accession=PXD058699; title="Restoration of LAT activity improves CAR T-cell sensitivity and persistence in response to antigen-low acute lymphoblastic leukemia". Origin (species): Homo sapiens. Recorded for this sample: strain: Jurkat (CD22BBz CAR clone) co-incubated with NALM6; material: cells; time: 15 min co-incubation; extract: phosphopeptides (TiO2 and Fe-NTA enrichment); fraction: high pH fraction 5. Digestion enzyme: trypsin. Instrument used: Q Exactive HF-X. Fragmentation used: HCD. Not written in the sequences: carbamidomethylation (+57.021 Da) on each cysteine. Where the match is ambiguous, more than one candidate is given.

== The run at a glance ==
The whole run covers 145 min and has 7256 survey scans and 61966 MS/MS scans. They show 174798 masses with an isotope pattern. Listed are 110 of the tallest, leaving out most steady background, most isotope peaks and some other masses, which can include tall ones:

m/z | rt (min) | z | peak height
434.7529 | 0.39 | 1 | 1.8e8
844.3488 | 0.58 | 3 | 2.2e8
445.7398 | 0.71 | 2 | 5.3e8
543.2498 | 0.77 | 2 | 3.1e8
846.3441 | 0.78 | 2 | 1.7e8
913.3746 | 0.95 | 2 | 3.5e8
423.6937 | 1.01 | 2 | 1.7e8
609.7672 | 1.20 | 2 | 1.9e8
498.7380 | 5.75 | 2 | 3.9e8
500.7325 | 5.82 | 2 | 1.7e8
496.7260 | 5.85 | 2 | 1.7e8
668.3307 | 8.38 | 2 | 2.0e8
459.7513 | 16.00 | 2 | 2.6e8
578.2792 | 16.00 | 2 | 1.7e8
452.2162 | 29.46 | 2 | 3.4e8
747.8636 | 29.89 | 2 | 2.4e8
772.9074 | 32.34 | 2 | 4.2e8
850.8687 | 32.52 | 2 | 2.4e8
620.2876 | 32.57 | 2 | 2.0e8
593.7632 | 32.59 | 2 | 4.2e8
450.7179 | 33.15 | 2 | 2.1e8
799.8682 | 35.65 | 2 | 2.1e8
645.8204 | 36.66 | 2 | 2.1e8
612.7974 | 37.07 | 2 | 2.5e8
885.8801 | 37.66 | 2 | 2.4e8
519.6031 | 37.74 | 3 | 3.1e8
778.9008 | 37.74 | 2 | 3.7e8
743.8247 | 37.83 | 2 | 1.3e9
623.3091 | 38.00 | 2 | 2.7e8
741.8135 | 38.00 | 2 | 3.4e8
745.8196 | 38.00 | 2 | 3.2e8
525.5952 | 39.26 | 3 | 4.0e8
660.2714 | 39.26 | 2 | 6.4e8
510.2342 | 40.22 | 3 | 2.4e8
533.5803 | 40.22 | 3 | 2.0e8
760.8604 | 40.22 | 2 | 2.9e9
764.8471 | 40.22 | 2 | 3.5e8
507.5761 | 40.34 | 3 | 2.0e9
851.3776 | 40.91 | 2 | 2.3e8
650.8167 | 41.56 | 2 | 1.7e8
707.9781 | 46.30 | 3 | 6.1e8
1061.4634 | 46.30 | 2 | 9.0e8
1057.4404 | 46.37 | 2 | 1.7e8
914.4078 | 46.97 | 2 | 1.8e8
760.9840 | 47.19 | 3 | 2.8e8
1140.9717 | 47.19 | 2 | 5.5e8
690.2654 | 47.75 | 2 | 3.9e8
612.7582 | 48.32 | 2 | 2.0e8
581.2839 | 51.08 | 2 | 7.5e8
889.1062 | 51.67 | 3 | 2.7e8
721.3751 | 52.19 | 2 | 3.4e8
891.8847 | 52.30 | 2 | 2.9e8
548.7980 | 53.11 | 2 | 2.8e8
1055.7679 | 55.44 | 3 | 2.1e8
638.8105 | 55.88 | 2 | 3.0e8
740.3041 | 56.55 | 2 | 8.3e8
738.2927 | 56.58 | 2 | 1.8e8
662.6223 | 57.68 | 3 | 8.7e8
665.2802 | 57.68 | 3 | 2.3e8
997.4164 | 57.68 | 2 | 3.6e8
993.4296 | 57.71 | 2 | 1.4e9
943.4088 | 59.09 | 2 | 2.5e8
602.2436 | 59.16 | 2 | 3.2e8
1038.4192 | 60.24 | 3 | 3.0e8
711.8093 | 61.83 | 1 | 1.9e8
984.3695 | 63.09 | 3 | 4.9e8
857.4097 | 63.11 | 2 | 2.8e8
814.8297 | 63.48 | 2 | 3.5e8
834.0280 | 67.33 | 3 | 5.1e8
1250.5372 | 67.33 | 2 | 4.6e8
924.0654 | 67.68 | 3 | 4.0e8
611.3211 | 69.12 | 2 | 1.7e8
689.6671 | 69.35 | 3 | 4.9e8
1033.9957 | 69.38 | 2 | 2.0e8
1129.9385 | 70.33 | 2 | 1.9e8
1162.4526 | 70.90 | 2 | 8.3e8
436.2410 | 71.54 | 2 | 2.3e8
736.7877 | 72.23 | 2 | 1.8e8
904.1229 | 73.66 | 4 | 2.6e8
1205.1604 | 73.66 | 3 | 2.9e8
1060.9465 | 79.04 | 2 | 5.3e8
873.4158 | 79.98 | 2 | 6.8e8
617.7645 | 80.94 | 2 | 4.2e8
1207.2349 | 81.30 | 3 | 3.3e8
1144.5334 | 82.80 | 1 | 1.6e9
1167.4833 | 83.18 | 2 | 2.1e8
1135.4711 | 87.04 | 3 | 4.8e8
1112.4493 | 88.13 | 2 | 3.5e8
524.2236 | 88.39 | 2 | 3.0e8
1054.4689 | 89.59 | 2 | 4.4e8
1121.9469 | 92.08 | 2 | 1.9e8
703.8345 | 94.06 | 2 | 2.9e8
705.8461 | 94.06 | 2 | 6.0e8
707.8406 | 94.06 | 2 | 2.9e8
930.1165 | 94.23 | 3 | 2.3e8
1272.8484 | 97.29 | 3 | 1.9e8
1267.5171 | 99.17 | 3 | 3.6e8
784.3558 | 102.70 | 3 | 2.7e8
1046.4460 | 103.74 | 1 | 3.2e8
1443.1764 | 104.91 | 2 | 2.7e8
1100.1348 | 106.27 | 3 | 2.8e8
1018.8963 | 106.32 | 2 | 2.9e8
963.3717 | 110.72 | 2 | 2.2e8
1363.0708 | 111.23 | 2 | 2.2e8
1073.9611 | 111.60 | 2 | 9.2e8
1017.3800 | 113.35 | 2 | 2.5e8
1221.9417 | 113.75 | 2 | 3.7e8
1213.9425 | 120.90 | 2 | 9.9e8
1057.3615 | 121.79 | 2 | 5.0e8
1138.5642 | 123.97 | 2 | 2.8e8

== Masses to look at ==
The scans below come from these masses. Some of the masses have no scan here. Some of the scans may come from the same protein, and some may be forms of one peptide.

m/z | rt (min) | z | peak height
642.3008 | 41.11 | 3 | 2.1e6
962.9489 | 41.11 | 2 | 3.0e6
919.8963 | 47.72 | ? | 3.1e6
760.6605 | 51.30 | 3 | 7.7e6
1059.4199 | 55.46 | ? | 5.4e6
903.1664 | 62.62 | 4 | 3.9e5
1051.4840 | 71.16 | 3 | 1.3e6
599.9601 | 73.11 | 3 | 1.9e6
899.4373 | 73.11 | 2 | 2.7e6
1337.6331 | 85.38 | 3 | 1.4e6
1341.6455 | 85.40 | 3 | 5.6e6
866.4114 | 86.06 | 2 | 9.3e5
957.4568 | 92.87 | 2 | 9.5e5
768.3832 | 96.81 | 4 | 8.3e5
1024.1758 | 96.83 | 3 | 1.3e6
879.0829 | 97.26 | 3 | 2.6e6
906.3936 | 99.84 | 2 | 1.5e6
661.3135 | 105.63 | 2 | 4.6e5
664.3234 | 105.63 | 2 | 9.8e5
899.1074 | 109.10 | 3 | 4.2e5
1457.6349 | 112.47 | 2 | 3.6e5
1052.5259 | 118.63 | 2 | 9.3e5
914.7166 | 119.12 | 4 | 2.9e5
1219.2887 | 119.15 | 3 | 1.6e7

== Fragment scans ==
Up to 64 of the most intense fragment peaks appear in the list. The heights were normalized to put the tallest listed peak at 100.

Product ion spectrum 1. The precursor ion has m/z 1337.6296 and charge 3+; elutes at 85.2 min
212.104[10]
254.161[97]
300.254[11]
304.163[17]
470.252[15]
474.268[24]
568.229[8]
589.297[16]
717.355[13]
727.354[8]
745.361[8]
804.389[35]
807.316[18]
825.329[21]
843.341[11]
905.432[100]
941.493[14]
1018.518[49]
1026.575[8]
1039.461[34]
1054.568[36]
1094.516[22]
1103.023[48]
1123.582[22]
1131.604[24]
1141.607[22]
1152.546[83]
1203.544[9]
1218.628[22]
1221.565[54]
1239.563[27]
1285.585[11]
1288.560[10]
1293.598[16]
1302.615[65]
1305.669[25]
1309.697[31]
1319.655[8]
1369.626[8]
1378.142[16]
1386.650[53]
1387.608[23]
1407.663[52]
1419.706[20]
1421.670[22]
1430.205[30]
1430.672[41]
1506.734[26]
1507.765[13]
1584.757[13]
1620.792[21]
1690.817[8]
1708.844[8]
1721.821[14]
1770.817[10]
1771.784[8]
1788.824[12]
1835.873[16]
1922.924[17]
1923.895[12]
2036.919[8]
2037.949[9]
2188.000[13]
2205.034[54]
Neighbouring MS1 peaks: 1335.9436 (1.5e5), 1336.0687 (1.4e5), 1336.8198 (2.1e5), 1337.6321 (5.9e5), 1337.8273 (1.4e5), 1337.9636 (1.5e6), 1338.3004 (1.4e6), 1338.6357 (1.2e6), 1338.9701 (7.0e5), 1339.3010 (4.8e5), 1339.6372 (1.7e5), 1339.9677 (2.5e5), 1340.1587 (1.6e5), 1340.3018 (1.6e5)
Proposed peptide: RPS(+79.97)FSSTPVISPAPNSTPANSNTNSNSSLITSQDAVER
Estimated confidence: fairly confident
Close rivals: RPSFS(+79.97)STPVISPAPNSTPANSNTNSNSSLITSQDAVER - doubtful
These differ only in where the modification sits.
Labelled peaks (first sequence):
y8	905.432
b2	254.161
b10	1152.546
y25(2+)	1302.615
y21	2205.034
b11-H2O	1221.565
y27(2+)	1386.650
b13	1407.663
y9	1018.518
y21(2+)	1103.023
b10-H3PO4	1054.568
y7	804.389
b9	1039.461
b13-H3PO4	1309.697
b11	1239.563
y14	1506.734
y12	1305.669
y4	474.268
y10	1131.604
y11	1218.628
b11-H3PO4	1141.607
y21-NH3(2+)	1094.516
y28-NH3(2+)	1421.670
y15	1620.792
b7-H2O	825.329
y13	1419.706
y18	1922.924
y2	304.163
y17	1835.873
y5	589.297
y25-H2O(2+)	1293.598
y27-NH3(2+)	1378.142
b4-H3PO4	470.252
y16	1721.821
b9-H3PO4	941.493
y31(2+)	1584.757
y6	717.355
y21-NH3	2188.000
b17-H2O	1788.824
b7	843.341
internal-PN	212.104
b17-H3PO4	1708.844
b4	568.229
b7-H3PO4	745.361
y19	2036.919

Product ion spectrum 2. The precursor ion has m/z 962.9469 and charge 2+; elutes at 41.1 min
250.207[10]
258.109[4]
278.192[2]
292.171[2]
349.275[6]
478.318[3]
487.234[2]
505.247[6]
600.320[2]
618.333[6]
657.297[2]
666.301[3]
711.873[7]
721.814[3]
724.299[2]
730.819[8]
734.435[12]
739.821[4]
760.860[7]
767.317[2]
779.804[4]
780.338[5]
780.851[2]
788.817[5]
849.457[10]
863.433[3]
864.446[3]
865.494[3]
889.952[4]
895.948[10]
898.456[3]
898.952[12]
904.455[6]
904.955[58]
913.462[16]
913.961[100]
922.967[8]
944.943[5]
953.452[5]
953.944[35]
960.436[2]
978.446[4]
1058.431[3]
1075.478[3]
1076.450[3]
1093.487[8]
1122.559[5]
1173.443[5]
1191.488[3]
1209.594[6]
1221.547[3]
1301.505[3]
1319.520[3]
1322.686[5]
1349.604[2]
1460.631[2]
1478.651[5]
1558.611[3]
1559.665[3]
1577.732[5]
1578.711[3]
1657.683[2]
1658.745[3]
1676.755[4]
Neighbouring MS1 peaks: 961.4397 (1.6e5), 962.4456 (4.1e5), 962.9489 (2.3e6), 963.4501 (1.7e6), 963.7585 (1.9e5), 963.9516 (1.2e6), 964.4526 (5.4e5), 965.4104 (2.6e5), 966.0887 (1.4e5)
Proposed peptide: ER(+6.02)GSS(+79.97)LSGTDDGAQEVVK(+4.03)
Estimated confidence: leaning
Close rivals: ER(+6.02)GS(+79.97)SLSGTDDGAQEVVK(+4.03) - doubtful
These differ only in where the modification sits.
Labelled peaks (first sequence):
precursor-H3PO4(2+)	913.961
precursor-H2O(2+)	953.944
y7	734.435
y8	849.457
y2	250.207
b11-H3PO4	1093.487
b5-H3PO4	505.247
y12	1209.594
b6-H3PO4	618.333
y3	349.275
b15(2+)	788.817
b16-H3PO4	1577.732
b15-H3PO4	1478.651
y11	1122.559
b11-H2O	1173.443
y15-NH3(2+)	780.338
y13	1322.686
b15-H3PO4(2+)	739.821
b15-H2O(2+)	779.804
internal-QE	258.109
b13	1319.520
y15-NH3	1559.665
b10-H2O	1058.431
b13-H3PO4	1221.547
y4	478.318
b13-H2O	1301.505
b9-H3PO4	863.433
b15-H2O	1558.611
b16-H2O	1657.683
b2	292.171
b14(2+)	724.299
b14-H3PO4	1349.604

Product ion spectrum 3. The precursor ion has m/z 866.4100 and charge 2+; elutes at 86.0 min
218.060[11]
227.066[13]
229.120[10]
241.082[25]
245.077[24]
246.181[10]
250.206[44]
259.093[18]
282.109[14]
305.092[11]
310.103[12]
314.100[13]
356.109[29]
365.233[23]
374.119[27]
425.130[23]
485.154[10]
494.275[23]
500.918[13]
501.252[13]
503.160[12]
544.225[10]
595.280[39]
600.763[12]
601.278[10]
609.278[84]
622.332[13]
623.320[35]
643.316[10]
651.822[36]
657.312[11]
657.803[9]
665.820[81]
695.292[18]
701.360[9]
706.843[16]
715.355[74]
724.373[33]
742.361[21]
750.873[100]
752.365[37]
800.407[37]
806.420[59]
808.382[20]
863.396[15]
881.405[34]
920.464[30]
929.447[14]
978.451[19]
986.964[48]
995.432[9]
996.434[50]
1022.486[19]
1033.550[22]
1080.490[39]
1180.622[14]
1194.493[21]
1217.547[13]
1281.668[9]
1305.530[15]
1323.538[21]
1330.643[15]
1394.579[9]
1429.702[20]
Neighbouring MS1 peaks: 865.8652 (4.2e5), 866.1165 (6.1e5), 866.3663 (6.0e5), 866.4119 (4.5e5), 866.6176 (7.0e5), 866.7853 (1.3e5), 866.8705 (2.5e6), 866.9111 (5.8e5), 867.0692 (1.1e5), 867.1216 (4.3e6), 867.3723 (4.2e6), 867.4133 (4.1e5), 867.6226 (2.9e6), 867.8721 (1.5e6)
Proposed peptide: SVS(+79.97)PTFLNPSDENLK(+4.03)
Estimated confidence: leaning
Close rivals: S(+79.97)VSPTFLNPSDENLK(+4.03) - doubtful
These differ only in where the modification sits.
Labelled peaks (first sequence):
y7	806.420
y13-H3PO4(2+)	724.373
y8	920.464
y9	1033.550
y10	1180.622
y5	622.332
y11	1281.668

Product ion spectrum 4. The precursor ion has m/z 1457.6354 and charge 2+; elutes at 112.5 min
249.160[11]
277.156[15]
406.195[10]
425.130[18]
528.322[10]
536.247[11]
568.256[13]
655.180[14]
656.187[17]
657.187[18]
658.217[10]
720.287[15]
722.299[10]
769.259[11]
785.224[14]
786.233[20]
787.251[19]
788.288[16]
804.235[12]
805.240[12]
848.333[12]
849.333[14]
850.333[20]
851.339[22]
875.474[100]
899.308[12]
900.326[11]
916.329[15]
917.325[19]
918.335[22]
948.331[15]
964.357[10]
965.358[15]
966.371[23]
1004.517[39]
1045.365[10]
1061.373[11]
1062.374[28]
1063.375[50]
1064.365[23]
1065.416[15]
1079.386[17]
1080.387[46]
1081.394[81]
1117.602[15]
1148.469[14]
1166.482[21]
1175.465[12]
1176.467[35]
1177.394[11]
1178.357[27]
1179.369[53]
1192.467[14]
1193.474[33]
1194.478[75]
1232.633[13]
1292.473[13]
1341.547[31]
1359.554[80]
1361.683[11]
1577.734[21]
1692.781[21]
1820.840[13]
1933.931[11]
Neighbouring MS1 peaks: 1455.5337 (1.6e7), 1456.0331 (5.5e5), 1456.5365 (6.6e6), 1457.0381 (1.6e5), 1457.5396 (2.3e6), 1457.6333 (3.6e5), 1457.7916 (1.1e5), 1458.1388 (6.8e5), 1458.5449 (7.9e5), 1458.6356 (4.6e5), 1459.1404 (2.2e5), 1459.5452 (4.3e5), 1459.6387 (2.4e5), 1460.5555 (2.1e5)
Proposed peptide: AGS(+79.97)PLCNSNLQDSEEDIEPSYSLFR(+6.02)
Estimated confidence: leaning
Close rivals: AGSPLCNS(+79.97)NLQDSEEDIEPSYSLFR(+6.02) - doubtful
These differ only in where the modification sits.
Labelled peaks (first sequence):
y7	875.474
y8	1004.517
y13	1577.734
y14	1692.781
y9	1117.602
y15	1820.840
y10	1232.633
b6-H3PO4	568.256
y11	1361.683
y16	1933.931
y4	528.322

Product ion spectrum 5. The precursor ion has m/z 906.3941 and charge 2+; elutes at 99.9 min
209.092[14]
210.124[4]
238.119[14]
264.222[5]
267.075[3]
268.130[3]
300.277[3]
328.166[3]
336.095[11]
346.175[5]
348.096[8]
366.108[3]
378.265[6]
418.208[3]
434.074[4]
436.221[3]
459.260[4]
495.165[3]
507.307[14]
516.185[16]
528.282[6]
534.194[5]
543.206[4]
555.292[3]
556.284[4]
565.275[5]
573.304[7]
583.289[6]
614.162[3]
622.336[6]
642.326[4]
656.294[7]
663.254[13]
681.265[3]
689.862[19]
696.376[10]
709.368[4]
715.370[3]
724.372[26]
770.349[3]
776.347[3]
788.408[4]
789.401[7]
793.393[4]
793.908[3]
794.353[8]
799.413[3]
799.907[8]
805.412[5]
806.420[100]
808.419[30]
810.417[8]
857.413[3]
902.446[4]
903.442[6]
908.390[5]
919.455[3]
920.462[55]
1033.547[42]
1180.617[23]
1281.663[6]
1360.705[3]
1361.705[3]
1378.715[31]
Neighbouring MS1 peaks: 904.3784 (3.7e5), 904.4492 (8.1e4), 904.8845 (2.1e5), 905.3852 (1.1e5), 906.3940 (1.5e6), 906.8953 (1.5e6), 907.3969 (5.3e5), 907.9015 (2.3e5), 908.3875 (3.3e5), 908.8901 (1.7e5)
Proposed peptide: S(+79.97)VS(+79.97)PTFLNPSDENLK(+4.03)
Estimated confidence: confident
Close rivals: none found
Labelled peaks:
y7	806.420
y8	920.462
y9	1033.547
y12	1378.715
y13-H3PO4(2+)	724.372
y10	1180.617
y12(2+)	689.862
y4	507.307
b3-H3PO4	336.095
internal-S(+79.97)PT-H2O	348.096
b7-H3PO4	794.353
internal-PTFLN	573.304
y7-NH3	789.401
y3	378.265
y11	1281.663
y8-NH3	903.442
y5	622.336
internal-PTF	346.175
y2	264.222
b8-H3PO4	908.390
b5-H3PO4	534.194
y6	709.368
y7-H2O	788.408
b3	434.074
internal-PSDEN	543.206
internal-PTFL	459.260
y8-H2O	902.446
b6-H3PO4	681.265
internal-PTF-H2O	328.166
y12-H2O iso1	1361.705
precursor-H3PO4(2+)	857.413
internal-S(+79.97)PT	366.108
b2	267.075
y12-H2O	1360.705
b5-H2O	614.162

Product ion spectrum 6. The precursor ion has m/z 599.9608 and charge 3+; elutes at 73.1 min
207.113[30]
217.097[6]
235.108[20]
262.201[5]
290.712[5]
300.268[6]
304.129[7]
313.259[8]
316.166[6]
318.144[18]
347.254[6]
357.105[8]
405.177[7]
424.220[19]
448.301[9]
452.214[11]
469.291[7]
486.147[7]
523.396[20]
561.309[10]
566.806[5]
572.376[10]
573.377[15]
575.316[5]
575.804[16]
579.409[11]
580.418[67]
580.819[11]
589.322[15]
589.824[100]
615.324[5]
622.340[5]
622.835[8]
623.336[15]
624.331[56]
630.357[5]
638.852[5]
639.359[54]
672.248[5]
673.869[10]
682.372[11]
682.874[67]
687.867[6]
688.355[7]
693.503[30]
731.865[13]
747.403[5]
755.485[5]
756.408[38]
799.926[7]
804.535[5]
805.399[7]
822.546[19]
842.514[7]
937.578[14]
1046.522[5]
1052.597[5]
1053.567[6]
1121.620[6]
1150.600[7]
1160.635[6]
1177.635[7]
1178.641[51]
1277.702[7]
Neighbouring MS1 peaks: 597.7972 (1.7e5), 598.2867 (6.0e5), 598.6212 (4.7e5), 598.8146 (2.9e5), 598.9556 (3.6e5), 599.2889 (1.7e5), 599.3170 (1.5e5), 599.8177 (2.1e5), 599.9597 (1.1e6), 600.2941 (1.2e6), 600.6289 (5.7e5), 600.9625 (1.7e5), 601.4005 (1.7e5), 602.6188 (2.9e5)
Proposed peptide: TSFSVGS(+79.97)DDELGPIR(+6.02)K(+4.03)
Estimated confidence: confident
Close rivals: none found
Labelled peaks:
y11-H3PO4(2+)	589.824
y13-H3PO4(2+)	682.874
y5	580.418
y12-H3PO4(2+)	639.359
y11-H3PO4	1178.641
y14-H3PO4(2+)	756.408
internal-SF-CO	207.113
y6	693.503
y4	523.396
internal-SF	235.108
y7	822.546
b3-H2O	318.144
y8	937.578
y13(2+)	731.865
y10-H3PO4(2+)	561.309
y2	313.259
y14(2+)	805.399
y12-H3PO4	1277.702
b4-H2O	405.177
y12(2+)	688.355
y15-H3PO4(2+)	799.926
y8(2+)	469.291
y6(2+)	347.254
y10-H3PO4	1121.620
internal-SF-H2O	217.097
y5(2+)	290.712
y9	1052.597
y4(2+)	262.201
y7-H2O	804.535

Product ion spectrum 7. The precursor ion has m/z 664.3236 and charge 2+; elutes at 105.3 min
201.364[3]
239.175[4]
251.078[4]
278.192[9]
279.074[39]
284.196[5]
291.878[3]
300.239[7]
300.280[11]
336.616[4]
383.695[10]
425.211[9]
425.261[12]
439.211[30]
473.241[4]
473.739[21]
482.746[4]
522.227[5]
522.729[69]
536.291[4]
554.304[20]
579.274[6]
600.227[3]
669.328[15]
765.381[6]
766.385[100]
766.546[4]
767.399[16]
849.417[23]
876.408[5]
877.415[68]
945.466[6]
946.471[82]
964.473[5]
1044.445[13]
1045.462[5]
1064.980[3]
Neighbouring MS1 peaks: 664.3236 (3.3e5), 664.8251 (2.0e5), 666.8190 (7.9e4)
Proposed peptide: GLLPT(+79.97)PDEFPR(+6.02)
Estimated confidence: confident
Close rivals: none found
Labelled peaks:
y6	766.385
y8-H3PO4	946.471
y8(2+)	522.729
internal-PT(+79.97)	279.074
y7-H3PO4	849.417
y8-H3PO4(2+)	473.739
y4	554.304
y5	669.328
y8	1044.445
y3	425.261
y6(2+)	383.695
y7-H3PO4(2+)	425.211
y2	278.192
y9(2+)	579.274
b3	284.196
y4-H2O	536.291
internal-PT(+79.97)-CO	251.078

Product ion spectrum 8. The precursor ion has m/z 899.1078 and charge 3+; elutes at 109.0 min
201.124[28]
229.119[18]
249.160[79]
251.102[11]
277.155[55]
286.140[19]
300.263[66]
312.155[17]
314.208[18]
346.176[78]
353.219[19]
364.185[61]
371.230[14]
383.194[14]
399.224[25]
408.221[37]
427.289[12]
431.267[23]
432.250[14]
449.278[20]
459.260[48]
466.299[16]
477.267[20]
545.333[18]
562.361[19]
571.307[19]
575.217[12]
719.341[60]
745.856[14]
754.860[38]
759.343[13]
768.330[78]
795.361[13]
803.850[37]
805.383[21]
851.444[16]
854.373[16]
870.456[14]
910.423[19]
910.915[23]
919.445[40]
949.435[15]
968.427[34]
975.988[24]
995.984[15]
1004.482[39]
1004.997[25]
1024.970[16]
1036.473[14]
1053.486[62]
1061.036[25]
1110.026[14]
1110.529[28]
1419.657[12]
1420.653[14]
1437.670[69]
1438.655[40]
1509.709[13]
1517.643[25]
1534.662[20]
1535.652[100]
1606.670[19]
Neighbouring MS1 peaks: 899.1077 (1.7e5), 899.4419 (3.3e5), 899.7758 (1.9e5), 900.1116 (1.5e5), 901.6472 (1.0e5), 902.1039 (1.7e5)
Proposed peptide: LYSLLGIDLTAPSNNSSPR(+6.02)DS(+79.97)PCK(+4.03)
Estimated confidence: leaning
Close rivals: LYSLLGIDLTAPSNNSS(+79.97)PR(+6.02)DSPCK(+4.03) - doubtful; LYSLLGIDLTAPSNNS(+79.97)SPR(+6.02)DSPCK(+4.03) - doubtful
These differ only in where the modification sits.
Labelled peaks (first sequence):
y13	1535.652
a2	249.160
y13(2+)	768.330
b3-H2O	346.176
y13-H3PO4	1437.670
y19(2+)	1053.486
b3	364.185
y13-H3PO4(2+)	719.341
b2	277.155
b4-H2O	459.260
y17-H3PO4(2+)	919.445
y19-H3PO4(2+)	1004.482
y14-H3PO4(2+)	754.860
y14(2+)	803.850
y3	408.221
y17(2+)	968.427
y20(2+) iso1	1110.529
internal-SL	201.124
b20(2+)	1061.036
y13-H2O	1517.643
internal-LGID	399.224
y18-H3PO4(2+)	975.988
y16(2+)	910.915
y15-H3PO4(2+)	805.383
b4	477.267
a4	449.278
internal-GID	286.140
y14	1606.670
internal-SLL	314.208
internal-ID	229.119
y18(2+)	1024.970
y15(2+)	854.373
y7-H3PO4	851.444
y20(2+)	1110.026
internal-SLLG	371.230
y4	575.217
internal-YS	251.102

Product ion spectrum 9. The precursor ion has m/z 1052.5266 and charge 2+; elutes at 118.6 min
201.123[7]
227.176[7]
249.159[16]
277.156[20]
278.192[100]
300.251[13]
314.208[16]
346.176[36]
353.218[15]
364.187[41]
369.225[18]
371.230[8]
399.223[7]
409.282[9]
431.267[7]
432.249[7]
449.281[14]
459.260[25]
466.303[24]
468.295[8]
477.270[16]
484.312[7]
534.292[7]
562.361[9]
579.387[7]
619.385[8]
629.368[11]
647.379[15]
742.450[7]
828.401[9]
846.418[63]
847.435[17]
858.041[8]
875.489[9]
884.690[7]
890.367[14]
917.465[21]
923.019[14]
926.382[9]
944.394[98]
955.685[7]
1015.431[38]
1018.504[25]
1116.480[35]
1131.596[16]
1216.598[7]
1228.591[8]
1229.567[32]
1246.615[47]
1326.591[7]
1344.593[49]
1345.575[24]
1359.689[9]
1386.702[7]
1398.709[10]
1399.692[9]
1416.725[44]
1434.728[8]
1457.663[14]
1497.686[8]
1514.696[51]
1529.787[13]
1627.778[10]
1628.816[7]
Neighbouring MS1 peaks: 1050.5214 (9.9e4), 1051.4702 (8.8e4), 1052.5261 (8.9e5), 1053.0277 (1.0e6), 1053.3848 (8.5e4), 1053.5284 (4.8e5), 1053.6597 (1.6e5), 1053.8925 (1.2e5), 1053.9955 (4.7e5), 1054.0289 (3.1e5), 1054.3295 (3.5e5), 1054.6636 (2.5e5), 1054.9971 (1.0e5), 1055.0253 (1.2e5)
Proposed peptide: LYSLLGIDLTAPSNNSS(+79.97)PR(+6.02)
Estimated confidence: fairly confident
Close rivals: none found
Labelled peaks:
y2	278.192
y8	944.394
y8-H3PO4	846.418
y14	1514.696
y12	1344.593
y12-H3PO4	1246.615
y14-H3PO4	1416.725
b3	364.187
y9	1015.431
b3-H2O	346.176
y10	1116.480
y11	1229.567
b4-H2O	459.260
y10-H3PO4	1018.504
b2	277.156
y11-H3PO4	1131.596
a2	249.159
b4	477.270
internal-SLL	314.208
b6	647.379
y13	1457.663
b6-H2O	629.368
y15	1627.778
y13-H3PO4	1359.689
y8-H2O	926.382
b8	875.489
a6	619.385
internal-SLLG	371.230
internal-LGID	399.223
internal-SL	201.123
internal-LL	227.176
y12-H2O	1326.591
b7-H2O	742.450

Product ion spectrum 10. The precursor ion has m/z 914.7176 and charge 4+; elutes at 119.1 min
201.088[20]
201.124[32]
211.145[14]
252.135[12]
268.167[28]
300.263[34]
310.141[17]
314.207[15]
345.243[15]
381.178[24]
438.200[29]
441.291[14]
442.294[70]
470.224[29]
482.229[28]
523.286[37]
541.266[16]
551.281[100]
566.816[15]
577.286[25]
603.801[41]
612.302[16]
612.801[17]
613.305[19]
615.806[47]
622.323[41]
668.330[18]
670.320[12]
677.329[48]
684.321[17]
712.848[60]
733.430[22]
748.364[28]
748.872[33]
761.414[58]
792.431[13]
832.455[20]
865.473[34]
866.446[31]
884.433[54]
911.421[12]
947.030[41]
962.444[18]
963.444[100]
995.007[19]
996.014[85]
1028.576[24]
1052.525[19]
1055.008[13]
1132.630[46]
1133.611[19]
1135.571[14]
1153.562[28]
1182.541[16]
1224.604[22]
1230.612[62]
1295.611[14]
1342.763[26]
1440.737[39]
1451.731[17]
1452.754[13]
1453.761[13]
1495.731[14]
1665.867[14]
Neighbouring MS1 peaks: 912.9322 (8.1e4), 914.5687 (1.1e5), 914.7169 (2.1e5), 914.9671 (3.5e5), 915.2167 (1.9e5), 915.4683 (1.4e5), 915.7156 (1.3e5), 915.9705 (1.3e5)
Proposed peptide: TVLGPDTAEPATAEAAVAPPDAGLPLPGLPAEGS(+79.97)PPPK(+4.03)
Estimated confidence: fairly confident
Close rivals: none found
Labelled peaks:
y9	963.444
internal-PPDAGL	551.281
y20(2+)	996.014
y4	442.294
y12	1230.612
b9	884.433
y12(2+)	615.806
y12-H3PO4	1132.630
y20-H3PO4(2+)	947.030
y14	1440.737
y9-H3PO4	865.473
b2	201.124
internal-PATAE	470.224
internal-PPDAG	438.200
internal-LGP	268.167
y9(2+)	482.229
b12	1153.562
y14-H3PO4	1342.763
internal-APPD	381.178
b13	1224.604
internal-AE	201.088
y17-H2O(2+)	832.455
b11	1052.525
internal-PPD	310.141
y12-H3PO4(2+)	566.816
b3	314.207
y3	345.243
b16	1495.731
b12-H2O	1135.571
internal-LP	211.145

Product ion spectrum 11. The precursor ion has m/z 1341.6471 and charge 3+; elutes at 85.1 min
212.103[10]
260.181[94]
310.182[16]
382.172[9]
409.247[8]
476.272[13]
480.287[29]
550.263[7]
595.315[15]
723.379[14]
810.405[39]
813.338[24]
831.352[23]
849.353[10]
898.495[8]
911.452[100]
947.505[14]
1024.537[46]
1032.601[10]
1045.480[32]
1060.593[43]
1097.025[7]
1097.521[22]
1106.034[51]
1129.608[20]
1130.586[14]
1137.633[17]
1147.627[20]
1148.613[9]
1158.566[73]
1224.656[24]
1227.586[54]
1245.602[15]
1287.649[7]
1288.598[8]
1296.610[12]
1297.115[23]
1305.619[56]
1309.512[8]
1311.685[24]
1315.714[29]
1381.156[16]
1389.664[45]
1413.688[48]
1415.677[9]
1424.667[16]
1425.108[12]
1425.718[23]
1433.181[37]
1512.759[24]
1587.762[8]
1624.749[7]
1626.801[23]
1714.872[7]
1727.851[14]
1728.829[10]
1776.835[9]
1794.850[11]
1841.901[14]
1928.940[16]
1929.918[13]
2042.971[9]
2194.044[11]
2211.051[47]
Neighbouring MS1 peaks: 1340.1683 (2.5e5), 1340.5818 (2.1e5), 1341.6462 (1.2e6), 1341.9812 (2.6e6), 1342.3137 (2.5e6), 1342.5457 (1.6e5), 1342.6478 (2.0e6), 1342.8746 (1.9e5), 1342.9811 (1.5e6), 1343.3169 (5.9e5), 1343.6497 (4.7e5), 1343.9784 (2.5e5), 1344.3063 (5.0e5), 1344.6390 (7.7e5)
Proposed peptide: R(+6.02)PS(+79.97)FSSTPVISPAPNSTPANSNTNSNSSLITSQDAVER(+6.02)
Estimated confidence: tentative
Close rivals: R(+6.02)PSFS(+79.97)STPVISPAPNSTPANSNTNSNSSLITSQDAVER(+6.02) - doubtful; R(+6.02)PSFSST(+79.97)PVISPAPNSTPANSNTNSNSSLITSQDAVER(+6.02) - doubtful; R(+6.02)PSFSS(+79.97)TPVISPAPNSTPANSNTNSNSSLITSQDAVER(+6.02) - doubtful
These differ only in where the modification sits.
Labelled peaks (first sequence):
y8	911.452
b2	260.181
b10	1158.566
y25(2+)	1305.619
b11-H2O	1227.586
y21(2+)	1106.034
b13	1413.688
y21	2211.051
y9	1024.537
y27(2+)	1389.664
b10-H3PO4	1060.593
y7	810.405
y28(2+)	1433.181
b9	1045.480
y4	480.287
b13-H3PO4	1315.714
y12	1311.685
y14	1512.759
y11	1224.656
y13	1425.718
b7-H2O	831.352
y15	1626.801
y25-NH3(2+)	1297.115
y21-NH3(2+)	1097.521
b11-H3PO4	1147.627
y2	310.182
y27-NH3(2+)	1381.156
y18	1928.940
y28-NH3(2+)	1424.667
y5	595.315
b11	1245.602
y6	723.379
y16	1727.851
y17	1841.901
b9-H3PO4	947.505
b4-H3PO4	476.272
y25-H2O(2+)	1296.610
y21-NH3	2194.044
b17-H2O	1794.850
internal-PN	212.103
b7	849.353
y19	2042.971
y3	409.247
y21-H2O(2+)	1097.025
b17-H3PO4	1714.872

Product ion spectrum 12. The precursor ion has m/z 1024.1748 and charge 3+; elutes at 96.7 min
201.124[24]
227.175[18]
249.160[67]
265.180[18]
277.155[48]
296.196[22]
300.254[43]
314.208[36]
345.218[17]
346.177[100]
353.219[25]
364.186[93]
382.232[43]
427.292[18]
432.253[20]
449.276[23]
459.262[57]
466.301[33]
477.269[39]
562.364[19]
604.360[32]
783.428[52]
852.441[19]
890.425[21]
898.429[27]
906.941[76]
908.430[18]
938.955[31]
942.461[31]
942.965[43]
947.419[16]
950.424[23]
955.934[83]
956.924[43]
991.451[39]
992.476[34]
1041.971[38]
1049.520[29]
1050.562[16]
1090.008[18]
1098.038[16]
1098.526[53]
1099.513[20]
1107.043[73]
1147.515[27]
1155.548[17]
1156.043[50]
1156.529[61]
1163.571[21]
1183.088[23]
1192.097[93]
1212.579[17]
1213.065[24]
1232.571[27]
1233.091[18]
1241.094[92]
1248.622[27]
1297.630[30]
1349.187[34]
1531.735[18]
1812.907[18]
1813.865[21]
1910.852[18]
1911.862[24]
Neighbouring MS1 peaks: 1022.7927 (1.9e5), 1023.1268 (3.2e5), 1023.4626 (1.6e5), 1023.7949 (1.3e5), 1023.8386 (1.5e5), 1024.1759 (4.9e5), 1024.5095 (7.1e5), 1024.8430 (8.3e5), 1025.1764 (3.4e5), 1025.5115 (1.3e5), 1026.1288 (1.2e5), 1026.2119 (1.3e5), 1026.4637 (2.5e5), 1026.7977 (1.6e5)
Against scan 9, this peptide measures about 966.46 Da heavier. The peaks in common include that scan's b2, b3 and b4. Shifted by that mass: scan 9's y8 to 1910.852 (y16 here).
Proposed peptide: LYSLLGIDLTAPSNNSSPR(+6.02)DS(+79.97)PCK(+4.03)ENK(+4.03)
Estimated confidence: fairly confident
Close rivals: none found
Labelled peaks:
b3-H2O	346.177
y22-H3PO4(2+)	1192.097
b3	364.186
y22(2+)	1241.094
y16(2+)	955.934
y16-H3PO4(2+)	906.941
y20-H3PO4(2+)	1107.043
a2	249.160
b4-H2O	459.262
y19(2+)	1098.526
y6	783.428
y20(2+)	1156.043
b2	277.155
y17-H3PO4(2+) iso1	942.965
b4	477.269
y17(2+)	991.451
y18(2+)	1041.971
internal-SLL	314.208
y17-H3PO4(2+)	942.461
y23(2+)	1297.630
y19-H3PO4(2+)	1049.520
y20-NH3(2+)	1147.515
y23-H3PO4(2+)	1248.622
y22-NH3(2+)	1232.571
y16 iso1	1911.862
internal-SL	201.124
a4	449.276
y7	950.424
internal-SLL-H2O	296.196
y21-H3PO4(2+)	1163.571
y7-H3PO4	852.441
internal-LL	227.175
y16	1910.852
y19-NH3(2+)	1090.008
y2	265.180
y16-H3PO4	1812.907
y21(2+)	1212.579
y16-NH3(2+)	947.419

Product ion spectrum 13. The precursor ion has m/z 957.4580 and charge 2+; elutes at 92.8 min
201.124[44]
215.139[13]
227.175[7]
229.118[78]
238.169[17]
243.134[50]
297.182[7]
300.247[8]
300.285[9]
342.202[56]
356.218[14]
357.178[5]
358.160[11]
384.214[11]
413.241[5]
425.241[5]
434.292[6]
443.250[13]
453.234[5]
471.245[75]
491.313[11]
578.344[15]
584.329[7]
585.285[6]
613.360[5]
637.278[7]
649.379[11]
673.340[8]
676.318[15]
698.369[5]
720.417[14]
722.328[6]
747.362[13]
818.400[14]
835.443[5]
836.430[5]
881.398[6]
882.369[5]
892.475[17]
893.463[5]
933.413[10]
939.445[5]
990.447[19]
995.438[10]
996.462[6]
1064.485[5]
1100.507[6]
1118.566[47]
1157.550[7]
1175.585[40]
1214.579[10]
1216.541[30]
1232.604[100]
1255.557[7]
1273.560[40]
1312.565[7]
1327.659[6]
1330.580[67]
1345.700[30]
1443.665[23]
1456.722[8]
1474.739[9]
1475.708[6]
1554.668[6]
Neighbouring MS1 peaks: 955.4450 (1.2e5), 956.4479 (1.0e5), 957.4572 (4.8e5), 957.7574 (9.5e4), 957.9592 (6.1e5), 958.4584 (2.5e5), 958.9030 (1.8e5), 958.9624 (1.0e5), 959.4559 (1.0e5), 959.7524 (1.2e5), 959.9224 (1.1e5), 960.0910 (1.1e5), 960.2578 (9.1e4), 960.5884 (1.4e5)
Proposed peptide: DILELGGPEGDAASGT(+79.97)ISK(+4.03)
Estimated confidence: leaning
Close rivals: DILELGGPEGDAASGTIS(+79.97)K(+4.03) - doubtful
These differ only in where the modification sits.
Labelled peaks (first sequence):
y14-H3PO4	1232.604
b2	229.118
b4	471.245
y14	1330.580
b3	342.202
internal-LE	243.134
y12-H3PO4	1118.566
a2	201.124
y13-H3PO4	1175.585
y13	1273.560
y12	1216.541
y15-H3PO4	1345.700
y15	1443.665
y10	990.447
y2	238.169
y10-H3PO4	892.475
y6	676.318
y6-H3PO4	578.344
y8	818.400
y8-H3PO4	720.417
internal-ILE	356.218
internal-LE-CO	215.139
y7	747.362
a4	443.250
y5-H3PO4	491.313
y7-H3PO4	649.379
y9	933.413
y16-H3PO4	1474.739
y15-H3PO4(2+)	673.340
b5	584.329
y13-H2O	1255.557
internal-IL	227.175
y13(2+)	637.278
y14-H2O	1312.565
y4-H3PO4	434.292
y15(2+)	722.328
y16-H2O	1554.668
y9-H3PO4	835.443
b7	698.369
internal-LELG	413.241
internal-ELGG	357.178
b4-H2O	453.234

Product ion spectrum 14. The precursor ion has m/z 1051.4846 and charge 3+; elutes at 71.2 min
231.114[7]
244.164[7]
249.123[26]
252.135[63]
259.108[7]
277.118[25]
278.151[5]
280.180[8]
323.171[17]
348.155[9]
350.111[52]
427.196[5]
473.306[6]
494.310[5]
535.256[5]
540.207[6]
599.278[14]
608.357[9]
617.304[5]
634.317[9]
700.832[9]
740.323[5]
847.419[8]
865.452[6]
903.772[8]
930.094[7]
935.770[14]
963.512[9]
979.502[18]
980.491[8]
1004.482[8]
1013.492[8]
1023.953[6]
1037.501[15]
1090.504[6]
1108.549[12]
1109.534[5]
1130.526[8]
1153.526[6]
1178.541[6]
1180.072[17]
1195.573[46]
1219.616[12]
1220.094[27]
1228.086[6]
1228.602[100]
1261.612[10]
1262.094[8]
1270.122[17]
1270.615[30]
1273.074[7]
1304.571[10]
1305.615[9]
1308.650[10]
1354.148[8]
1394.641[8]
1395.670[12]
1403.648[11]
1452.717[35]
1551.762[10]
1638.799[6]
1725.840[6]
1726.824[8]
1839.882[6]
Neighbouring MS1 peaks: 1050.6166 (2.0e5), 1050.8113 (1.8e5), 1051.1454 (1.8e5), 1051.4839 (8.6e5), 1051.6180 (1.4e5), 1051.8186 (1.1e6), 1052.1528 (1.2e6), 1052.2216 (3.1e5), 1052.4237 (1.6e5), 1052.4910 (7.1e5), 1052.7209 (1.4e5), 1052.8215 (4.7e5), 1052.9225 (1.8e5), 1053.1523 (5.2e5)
Proposed peptide: EFAPAT(+79.97)PPSTPHNSSVGSLSENEQNTIEK(+4.03)
Estimated confidence: confident
Close rivals: none found
Labelled peaks:
y23(2+)	1228.602
internal-PAT(+79.97)	350.111
y10	1195.573
y13	1452.717
y24-H3PO4(2+) iso1	1270.615
y23-NH3(2+)	1220.094
a2	249.123
b2	277.118
y8	979.502
y24-H3PO4(2+)	1270.122
y22(2+)	1180.072
y19(2+)	1037.501
b6-H3PO4	599.278
y26(3+)	935.770
y12	1395.670
y9	1108.549
y11	1308.650
y14	1551.762
y5	608.357
y25-H3PO4(2+)	1305.615
b3	348.155
y26-NH3(2+)	1394.641
y2	280.180
y26-H3PO4(2+)	1354.148
b2-H2O	259.108
y15	1638.799
y7	865.452
y17	1839.882
y10-NH3	1178.541
y16	1725.840
b4-H2O	427.196
y4	494.310
internal-PPSTPH	617.304

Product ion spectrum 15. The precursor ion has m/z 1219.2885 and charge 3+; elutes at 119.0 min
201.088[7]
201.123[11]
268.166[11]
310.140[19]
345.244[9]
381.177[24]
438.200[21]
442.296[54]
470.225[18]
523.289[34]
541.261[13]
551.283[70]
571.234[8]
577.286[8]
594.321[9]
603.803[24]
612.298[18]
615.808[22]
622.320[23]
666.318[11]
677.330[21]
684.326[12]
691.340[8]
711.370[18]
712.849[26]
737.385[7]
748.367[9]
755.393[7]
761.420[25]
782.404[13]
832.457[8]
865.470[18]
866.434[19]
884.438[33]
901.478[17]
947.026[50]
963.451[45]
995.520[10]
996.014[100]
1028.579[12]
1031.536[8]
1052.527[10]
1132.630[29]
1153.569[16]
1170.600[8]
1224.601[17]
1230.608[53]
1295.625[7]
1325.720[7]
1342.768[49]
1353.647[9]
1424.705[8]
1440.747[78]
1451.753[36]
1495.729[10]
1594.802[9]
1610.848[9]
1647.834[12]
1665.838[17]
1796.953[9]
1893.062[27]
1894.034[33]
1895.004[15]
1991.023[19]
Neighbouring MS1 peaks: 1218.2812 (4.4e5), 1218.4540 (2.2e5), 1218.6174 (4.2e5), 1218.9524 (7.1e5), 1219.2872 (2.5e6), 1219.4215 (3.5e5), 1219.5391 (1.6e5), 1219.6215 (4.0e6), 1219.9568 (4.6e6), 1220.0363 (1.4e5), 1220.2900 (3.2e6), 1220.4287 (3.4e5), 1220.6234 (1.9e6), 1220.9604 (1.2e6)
Same neutral mass as scan 10, at another charge and at about the same time. Shared peaks include that scan's b16, y3, y4, y9, y12, y12(2+), y14 and y20(2+).
Proposed peptide: TVLGPDTAEPATAEAAVAPPDAGLPLPGLPAEGS(+79.97)PPPK(+4.03)
Estimated confidence: fairly confident
Close rivals: none found
Labelled peaks:
y20(2+)	996.014
y14	1440.747
internal-PPDAGL	551.283
y4	442.296
y12	1230.608
y20-H3PO4(2+)	947.026
y14-H3PO4	1342.768
y9	963.451
b9	884.438
y12-H3PO4	1132.630
internal-APPD	381.177
y12(2+)	615.808
internal-PPDAG	438.200
b9-H2O	866.434
y20	1991.023
internal-PPD	310.140
y9-H3PO4	865.470
internal-PATAE	470.225
b18	1665.838
b13	1224.601
b12	1153.569
internal-PATAEA	541.261
b18-H2O	1647.834
b2	201.123
internal-LGP	268.166
y6	666.318
b11	1052.527
b16	1495.729
y16	1610.848
b14	1353.647
y3	345.244
b17	1594.802
y21(2+)	1031.536
b15	1424.705
b8	755.393
internal-AE	201.088
b8-H2O	737.385

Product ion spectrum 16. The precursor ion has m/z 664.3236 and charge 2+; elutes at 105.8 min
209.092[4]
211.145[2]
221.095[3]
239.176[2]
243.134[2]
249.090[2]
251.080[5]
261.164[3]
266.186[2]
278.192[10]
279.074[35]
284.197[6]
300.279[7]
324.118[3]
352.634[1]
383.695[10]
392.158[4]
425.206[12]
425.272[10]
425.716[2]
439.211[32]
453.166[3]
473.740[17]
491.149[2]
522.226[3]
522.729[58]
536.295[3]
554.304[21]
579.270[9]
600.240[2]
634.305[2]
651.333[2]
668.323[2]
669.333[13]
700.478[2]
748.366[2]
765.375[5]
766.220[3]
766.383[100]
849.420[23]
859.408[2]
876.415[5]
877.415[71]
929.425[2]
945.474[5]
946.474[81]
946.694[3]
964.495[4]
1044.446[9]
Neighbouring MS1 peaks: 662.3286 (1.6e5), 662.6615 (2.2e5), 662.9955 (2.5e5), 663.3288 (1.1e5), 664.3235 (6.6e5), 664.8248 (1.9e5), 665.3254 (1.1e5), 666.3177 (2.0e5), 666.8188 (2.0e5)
Same precursor as scan 7 and at about the same time. Shared peaks include scan 7's y2, y4, y5, y6, y6(2+), y8, y8(2+) and y9(2+).
Proposed peptide: GLLPT(+79.97)PDEFPR(+6.02)
Estimated confidence: confident
Close rivals: none found
Labelled peaks:
y6	766.383
y8-H3PO4	946.474
y8(2+)	522.729
internal-PT(+79.97)	279.074
y7-H3PO4	849.420
y4	554.304
y8-H3PO4(2+)	473.740
y5	669.333
y2	278.192
y6(2+)	383.695
y8	1044.446
y9(2+)	579.270
b3	284.197
internal-PT(+79.97)-CO	251.080
internal-LPT(+79.97)	392.158
y2-NH3	261.164
y4-H2O	536.295
y6-H2O	748.366
internal-LP	211.145
b3-H2O	266.186

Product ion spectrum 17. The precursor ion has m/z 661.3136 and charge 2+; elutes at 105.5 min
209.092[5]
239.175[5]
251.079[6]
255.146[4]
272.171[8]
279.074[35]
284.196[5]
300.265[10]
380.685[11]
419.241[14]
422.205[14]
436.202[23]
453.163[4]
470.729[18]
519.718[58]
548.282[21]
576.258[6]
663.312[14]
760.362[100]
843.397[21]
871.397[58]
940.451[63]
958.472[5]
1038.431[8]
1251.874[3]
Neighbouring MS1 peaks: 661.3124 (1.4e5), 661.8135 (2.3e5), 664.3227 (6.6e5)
Against scan 7, the neutral mass is about 6.02 Da lighter. Shared peaks include scan 7's b3. Moved by the same mass: that scan's y2 to 272.171, y3 to 419.241, y4 to 548.282, y5 to 663.312, y6 to 760.362.
Proposed peptide: GLLPT(+79.97)PDEFPR
Estimated confidence: confident
Close rivals: none found
Labelled peaks:
y6	760.362
y8-H3PO4	940.451
y8(2+)	519.718
internal-PT(+79.97)	279.074
y7-H3PO4	843.397
y4	548.282
y8-H3PO4(2+)	470.729
y5	663.312
y7-H3PO4(2+)	422.205
y3	419.241
y6(2+)	380.685
y8	1038.431
y2	272.171
internal-PT(+79.97)-CO	251.079
y9(2+)	576.258
b3	284.196
y2-NH3	255.146

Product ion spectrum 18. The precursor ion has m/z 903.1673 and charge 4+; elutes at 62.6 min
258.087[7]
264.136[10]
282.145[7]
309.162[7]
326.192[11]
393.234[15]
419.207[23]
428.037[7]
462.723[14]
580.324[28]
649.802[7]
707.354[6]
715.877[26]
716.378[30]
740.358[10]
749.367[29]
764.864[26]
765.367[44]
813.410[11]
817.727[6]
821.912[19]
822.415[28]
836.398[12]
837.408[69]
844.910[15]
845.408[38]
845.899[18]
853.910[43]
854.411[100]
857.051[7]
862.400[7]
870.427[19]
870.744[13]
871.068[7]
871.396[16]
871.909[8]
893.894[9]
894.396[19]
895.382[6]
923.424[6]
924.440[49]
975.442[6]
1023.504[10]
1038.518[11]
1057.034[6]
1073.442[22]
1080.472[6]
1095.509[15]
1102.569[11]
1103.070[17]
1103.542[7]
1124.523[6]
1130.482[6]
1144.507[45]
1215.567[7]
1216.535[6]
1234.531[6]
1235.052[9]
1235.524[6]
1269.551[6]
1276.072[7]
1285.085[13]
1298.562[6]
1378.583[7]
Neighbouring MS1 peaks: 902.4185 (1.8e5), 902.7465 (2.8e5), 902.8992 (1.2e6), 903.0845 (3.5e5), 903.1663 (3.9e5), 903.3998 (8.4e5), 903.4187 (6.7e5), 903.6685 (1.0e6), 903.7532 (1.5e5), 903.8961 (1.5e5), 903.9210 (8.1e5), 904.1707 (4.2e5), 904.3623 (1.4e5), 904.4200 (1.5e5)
Proposed peptide: YR(+6.02)PENT(+79.97)PEPVSTSVSHYGAEPTTVSPCPSSSAK(+4.03)
Estimated confidence: fairly confident
Close rivals: none found
Labelled peaks:
y8	837.408
y9	924.440
b20(2+)	1144.507
b6-H3PO4	749.367
y6	580.324
y8(2+)	419.207
b8	1073.442
y9(2+)	462.723
b23-H2O(2+)	1285.085
b2	326.192
y10	1023.504
y7	740.358
b22-NH3(2+)	1235.052
y17(2+)	871.909
y32(4+)	862.400
b2-NH3	309.162
y19-NH3(2+)	975.442
b10	1269.551
b22-H2O(2+)	1234.531

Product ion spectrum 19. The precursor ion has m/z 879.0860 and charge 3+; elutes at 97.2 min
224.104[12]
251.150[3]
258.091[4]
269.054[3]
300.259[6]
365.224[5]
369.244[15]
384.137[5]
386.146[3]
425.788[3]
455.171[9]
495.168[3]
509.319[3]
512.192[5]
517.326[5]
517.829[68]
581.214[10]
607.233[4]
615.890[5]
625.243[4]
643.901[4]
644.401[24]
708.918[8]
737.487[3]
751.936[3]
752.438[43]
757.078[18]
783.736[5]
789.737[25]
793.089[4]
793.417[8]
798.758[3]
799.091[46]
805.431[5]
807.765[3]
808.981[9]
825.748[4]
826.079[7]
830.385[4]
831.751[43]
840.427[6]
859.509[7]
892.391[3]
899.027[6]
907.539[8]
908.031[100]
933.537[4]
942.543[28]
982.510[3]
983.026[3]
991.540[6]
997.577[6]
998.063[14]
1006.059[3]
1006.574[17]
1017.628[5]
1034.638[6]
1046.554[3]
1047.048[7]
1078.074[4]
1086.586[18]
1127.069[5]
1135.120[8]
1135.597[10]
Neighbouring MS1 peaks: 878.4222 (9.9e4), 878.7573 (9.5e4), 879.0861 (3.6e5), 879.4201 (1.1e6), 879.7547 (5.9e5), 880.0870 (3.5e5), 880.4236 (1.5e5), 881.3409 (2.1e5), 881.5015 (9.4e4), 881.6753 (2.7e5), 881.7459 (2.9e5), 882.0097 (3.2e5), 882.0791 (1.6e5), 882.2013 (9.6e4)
Proposed peptide: TS(+79.97)PCQS(+79.97)PTISEGPVPSLPIR(+6.02)PSR(+6.02)
Estimated confidence: leaning
Close rivals: T(+79.97)SPCQS(+79.97)PTISEGPVPSLPIR(+6.02)PSR(+6.02) - doubtful
These differ only in where the modification sits.
Labelled peaks (first sequence):
y17(2+)	908.031
y9(2+)	517.829
y14(2+)	752.438
y18-H3PO4(2+)	942.543
y21(3+)	789.737
y12(2+)	644.401
y20-H3PO4(2+)	1086.586
y19-H3PO4(2+)	1006.574
y6(2+)	369.244
y15(2+)	808.981
y13(2+)	708.918
y21-H3PO4(2+)	1135.120
y19-NH3(2+)	1047.048
y16(2+)	859.509
y17-H2O(2+)	899.027
y20-NH3(2+)	1127.069
y9-NH3	1017.628
y11(2+)	615.890
y3	365.224
internal-PC	258.091
y6	737.487
y19-H2O(2+)	1046.554
b2	269.054
y18-NH3(2+)	983.026
y7(2+)	425.788
y9-NH3(2+)	509.319

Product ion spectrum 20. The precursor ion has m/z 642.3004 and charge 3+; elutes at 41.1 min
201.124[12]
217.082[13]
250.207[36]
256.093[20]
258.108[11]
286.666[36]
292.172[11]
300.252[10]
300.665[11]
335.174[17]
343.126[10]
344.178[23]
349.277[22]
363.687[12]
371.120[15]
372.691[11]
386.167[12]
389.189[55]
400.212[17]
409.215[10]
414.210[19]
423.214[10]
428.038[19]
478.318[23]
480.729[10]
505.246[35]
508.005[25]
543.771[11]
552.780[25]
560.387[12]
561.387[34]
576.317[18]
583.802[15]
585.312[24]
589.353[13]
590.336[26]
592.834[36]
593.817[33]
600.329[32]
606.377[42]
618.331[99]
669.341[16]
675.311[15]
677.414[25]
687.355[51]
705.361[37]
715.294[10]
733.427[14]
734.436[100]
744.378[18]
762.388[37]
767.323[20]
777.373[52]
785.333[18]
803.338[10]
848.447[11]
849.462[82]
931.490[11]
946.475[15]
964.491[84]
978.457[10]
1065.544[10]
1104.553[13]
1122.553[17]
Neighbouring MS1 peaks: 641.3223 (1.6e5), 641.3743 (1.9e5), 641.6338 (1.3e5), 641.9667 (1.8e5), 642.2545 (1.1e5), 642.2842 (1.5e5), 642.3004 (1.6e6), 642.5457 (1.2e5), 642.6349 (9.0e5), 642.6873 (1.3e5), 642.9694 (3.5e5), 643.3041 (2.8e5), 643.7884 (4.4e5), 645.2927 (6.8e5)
Proposed peptide: ER(+6.02)GSS(+79.97)LSGTDDGAQEVVK(+4.03)
Estimated confidence: fairly confident
Close rivals: ER(+6.02)GS(+79.97)SLSGTDDGAQEVVK(+4.03) - doubtful
These differ only in where the modification sits.
Labelled peaks (first sequence):
y7	734.436
b6-H3PO4	618.331
y9	964.491
y8	849.462
y5	606.377
b7-H3PO4	705.361
b8-H3PO4	762.388
y2	250.207
b5-H3PO4	505.246
y6	677.414
y11-H2O(2+)	552.780
y4	478.318
y3	349.277
b7-H2O	785.333
y11	1122.553
b14-H3PO4(2+)	675.311
y9-H2O	946.475
y11-H2O	1104.553
internal-TD	217.082
y5-NH3	589.353
internal-GAQE	386.167
internal-LS	201.124
b2	292.172
internal-QE	258.108
b10-H3PO4	978.457
y10	1065.544
b14-H2O(2+)	715.294
b7	803.338

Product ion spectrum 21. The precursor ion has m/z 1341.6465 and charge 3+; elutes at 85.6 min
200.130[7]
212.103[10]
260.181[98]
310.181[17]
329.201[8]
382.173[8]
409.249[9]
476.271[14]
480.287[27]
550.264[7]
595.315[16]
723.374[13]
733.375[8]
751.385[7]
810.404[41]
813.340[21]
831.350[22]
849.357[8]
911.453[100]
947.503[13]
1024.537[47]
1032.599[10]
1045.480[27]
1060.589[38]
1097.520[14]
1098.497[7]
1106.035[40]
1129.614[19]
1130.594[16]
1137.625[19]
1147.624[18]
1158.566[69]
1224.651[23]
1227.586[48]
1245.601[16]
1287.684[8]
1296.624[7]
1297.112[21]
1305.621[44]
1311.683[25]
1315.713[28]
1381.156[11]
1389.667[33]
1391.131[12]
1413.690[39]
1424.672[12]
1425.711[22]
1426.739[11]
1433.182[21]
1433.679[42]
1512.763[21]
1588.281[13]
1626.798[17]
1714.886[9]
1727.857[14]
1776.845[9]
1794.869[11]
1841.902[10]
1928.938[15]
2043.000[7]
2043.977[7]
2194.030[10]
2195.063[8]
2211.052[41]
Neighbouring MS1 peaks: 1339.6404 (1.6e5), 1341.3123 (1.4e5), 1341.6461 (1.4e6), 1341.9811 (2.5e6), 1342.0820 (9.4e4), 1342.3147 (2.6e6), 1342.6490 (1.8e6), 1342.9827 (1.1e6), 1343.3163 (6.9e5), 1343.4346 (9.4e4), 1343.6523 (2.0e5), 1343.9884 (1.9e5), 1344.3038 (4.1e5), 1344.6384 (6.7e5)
Proposed peptide: R(+6.02)PS(+79.97)FSSTPVISPAPNSTPANSNTNSNSSLITSQDAVER(+6.02)
Estimated confidence: leaning
Close rivals: R(+6.02)PSFS(+79.97)STPVISPAPNSTPANSNTNSNSSLITSQDAVER(+6.02) - doubtful; R(+6.02)PSFSST(+79.97)PVISPAPNSTPANSNTNSNSSLITSQDAVER(+6.02) - doubtful; R(+6.02)PSFSS(+79.97)TPVISPAPNSTPANSNTNSNSSLITSQDAVER(+6.02) - doubtful
These differ only in where the modification sits.
Labelled peaks (first sequence):
y8	911.453
b2	260.181
b10	1158.566
b11-H2O	1227.586
y9	1024.537
y25(2+)	1305.621
y28(2+) iso1	1433.679
y7	810.404
y21	2211.052
y21(2+)	1106.035
b13	1413.690
b10-H3PO4	1060.589
y27(2+)	1389.667
b13-H3PO4	1315.713
y4	480.287
b9	1045.480
y12	1311.683
y11	1224.651
b7-H2O	831.350
y25-NH3(2+)	1297.112
y14	1512.763
y28(2+)	1433.182
y10	1137.625
b11-H3PO4	1147.624
y2	310.181
y15	1626.798
b11	1245.601
y5	595.315
y18	1928.938
b4-H3PO4	476.271
y21-NH3(2+)	1097.520
y16	1727.857
y6	723.374
b9-H3PO4	947.503
y28-NH3(2+)	1424.672
b27-H2O(2+)	1391.131
b17-H2O	1794.869
y27-NH3(2+)	1381.156
y17	1841.902
y21-NH3	2194.030
internal-PN	212.103
y3	409.249
b17-H3PO4	1714.886
b7	849.357
b3-H3PO4	329.201
b7-H3PO4	751.385
y25-H2O(2+)	1296.624

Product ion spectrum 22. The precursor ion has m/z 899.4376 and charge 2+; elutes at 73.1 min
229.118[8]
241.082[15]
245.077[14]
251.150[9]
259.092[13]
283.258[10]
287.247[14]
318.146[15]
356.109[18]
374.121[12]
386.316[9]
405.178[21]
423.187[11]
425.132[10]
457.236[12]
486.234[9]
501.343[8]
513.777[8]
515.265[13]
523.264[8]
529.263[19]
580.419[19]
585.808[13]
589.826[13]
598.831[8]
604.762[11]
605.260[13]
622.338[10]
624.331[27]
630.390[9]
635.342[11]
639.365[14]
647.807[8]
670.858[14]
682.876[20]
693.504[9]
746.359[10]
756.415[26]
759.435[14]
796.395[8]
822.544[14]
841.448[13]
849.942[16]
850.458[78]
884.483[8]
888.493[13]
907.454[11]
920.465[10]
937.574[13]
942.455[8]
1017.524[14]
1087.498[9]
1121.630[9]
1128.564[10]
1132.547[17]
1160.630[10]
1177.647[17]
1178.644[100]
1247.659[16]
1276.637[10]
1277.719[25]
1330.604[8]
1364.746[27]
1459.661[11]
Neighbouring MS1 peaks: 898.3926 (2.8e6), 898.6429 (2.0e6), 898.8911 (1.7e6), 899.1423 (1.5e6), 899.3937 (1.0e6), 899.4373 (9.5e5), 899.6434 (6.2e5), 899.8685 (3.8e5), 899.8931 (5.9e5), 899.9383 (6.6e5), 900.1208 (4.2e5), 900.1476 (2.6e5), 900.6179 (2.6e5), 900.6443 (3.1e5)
The same neutral mass as scan 6, at another charge and at about the same time. The peaks in common include that scan's y5, y6, y7 and y8.
Proposed peptide: TSFSVGS(+79.97)DDELGPIR(+6.02)K(+4.03)
Estimated confidence: confident
Close rivals: none found
Labelled peaks:
y11-H3PO4	1178.644
precursor-H3PO4(2+)	850.458
y13-H3PO4	1364.746
y14-H3PO4(2+)	756.415
y12-H3PO4	1277.719
b4-H2O	405.178
y13-H3PO4(2+)	682.876
y5	580.419
b3-H2O	318.146
y7	822.544
internal-DE	245.077
y12-H3PO4(2+)	639.365
y11-H3PO4(2+)	589.826
y8	937.574
b4	423.187
y6	693.504
y10-H3PO4	1121.630
y14-H2O(2+)	796.395

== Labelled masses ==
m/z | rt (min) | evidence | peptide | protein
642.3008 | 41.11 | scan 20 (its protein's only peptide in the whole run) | ER(+6.02)GSS(+79.97)LSGTDDGAQEVVK(+4.03) (site uncertain) | ARFGEF2 (rests on one peptide)
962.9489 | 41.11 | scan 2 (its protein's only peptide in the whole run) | ER(+6.02)GSS(+79.97)LSGTDDGAQEVVK(+4.03) (site uncertain) | ARFGEF2 (rests on one peptide)
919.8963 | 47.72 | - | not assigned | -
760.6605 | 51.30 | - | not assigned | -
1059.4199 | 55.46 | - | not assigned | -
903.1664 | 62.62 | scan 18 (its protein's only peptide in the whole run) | YR(+6.02)PENT(+79.97)PEPVSTSVSHYGAEPTTVSPCPSSSAK(+4.03) | YES1 (rests on one peptide)
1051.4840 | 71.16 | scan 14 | EFAPAT(+79.97)PPSTPHNSSVGSLSENEQNTIEK(+4.03) | AKAP11
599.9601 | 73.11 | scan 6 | TSFSVGS(+79.97)DDELGPIR(+6.02)K(+4.03) | ARHGAP35
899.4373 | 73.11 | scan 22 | TSFSVGS(+79.97)DDELGPIR(+6.02)K(+4.03) | ARHGAP35
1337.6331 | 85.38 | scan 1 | RPS(+79.97)FSSTPVISPAPNSTPANSNTNSNSSLITSQDAVER (site uncertain) | SBNO1
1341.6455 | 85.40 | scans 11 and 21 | R(+6.02)PS(+79.97)FSSTPVISPAPNSTPANSNTNSNSSLITSQDAVER(+6.02) (site uncertain) | SBNO1
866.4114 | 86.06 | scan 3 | SVS(+79.97)PTFLNPSDENLK(+4.03) (uncertain) | AKAP11, if the peptide is right
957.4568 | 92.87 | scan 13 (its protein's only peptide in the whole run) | DILELGGPEGDAASGT(+79.97)ISK(+4.03) (site uncertain) | DMAP1 (rests on one peptide)
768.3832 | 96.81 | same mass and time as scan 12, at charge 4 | LYSLLGIDLTAPSNNSSPR(+6.02)DS(+79.97)PCK(+4.03)ENK(+4.03) | SBNO1
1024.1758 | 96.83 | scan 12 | LYSLLGIDLTAPSNNSSPR(+6.02)DS(+79.97)PCK(+4.03)ENK(+4.03) | SBNO1
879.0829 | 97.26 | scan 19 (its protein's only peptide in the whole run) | TS(+79.97)PCQS(+79.97)PTISEGPVPSLPIR(+6.02)PSR(+6.02) (site uncertain) | SYNJ1 (rests on one peptide)
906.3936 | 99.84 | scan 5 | S(+79.97)VS(+79.97)PTFLNPSDENLK(+4.03) | AKAP11
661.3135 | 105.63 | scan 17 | GLLPT(+79.97)PDEFPR | WDR33
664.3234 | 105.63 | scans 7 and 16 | GLLPT(+79.97)PDEFPR(+6.02) | WDR33
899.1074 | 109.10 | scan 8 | LYSLLGIDLTAPSNNSSPR(+6.02)DS(+79.97)PCK(+4.03) (site uncertain) | SBNO1
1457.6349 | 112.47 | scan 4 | AGS(+79.97)PLCNSNLQDSEEDIEPSYSLFR(+6.02) (site uncertain) | ARHGAP35
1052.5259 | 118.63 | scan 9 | LYSLLGIDLTAPSNNSS(+79.97)PR(+6.02) | SBNO1
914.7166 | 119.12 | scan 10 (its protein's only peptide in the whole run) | TVLGPDTAEPATAEAAVAPPDAGLPLPGLPAEGS(+79.97)PPPK(+4.03) | AKAP1 (rests on one peptide)
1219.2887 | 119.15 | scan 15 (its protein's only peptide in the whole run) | TVLGPDTAEPATAEAAVAPPDAGLPLPGLPAEGS(+79.97)PPPK(+4.03) | AKAP1 (rests on one peptide)

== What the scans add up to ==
- Scans 1, 8, 9, 11, 12 and 21: 4 peptides of Protein strawberry notch homolog 1 (SBNO1, A3KN83). These scans cover residues 677-703 and 813-850 of its 1393 residues.
- Scans 4, 6 and 22: 2 peptides of Rho GTPase-activating protein 35 (ARHGAP35, Q9NRY4). These scans cover residues 973-997 and 1173-1188 of its 1499 residues.
- Scans 5 and 14: 2 peptides of A-kinase anchor protein 11 (AKAP11, Q9UKA4). These scans cover residues 1131-1159 and 1240-1254 of its 1901 residues. Scan 3 may belong here too.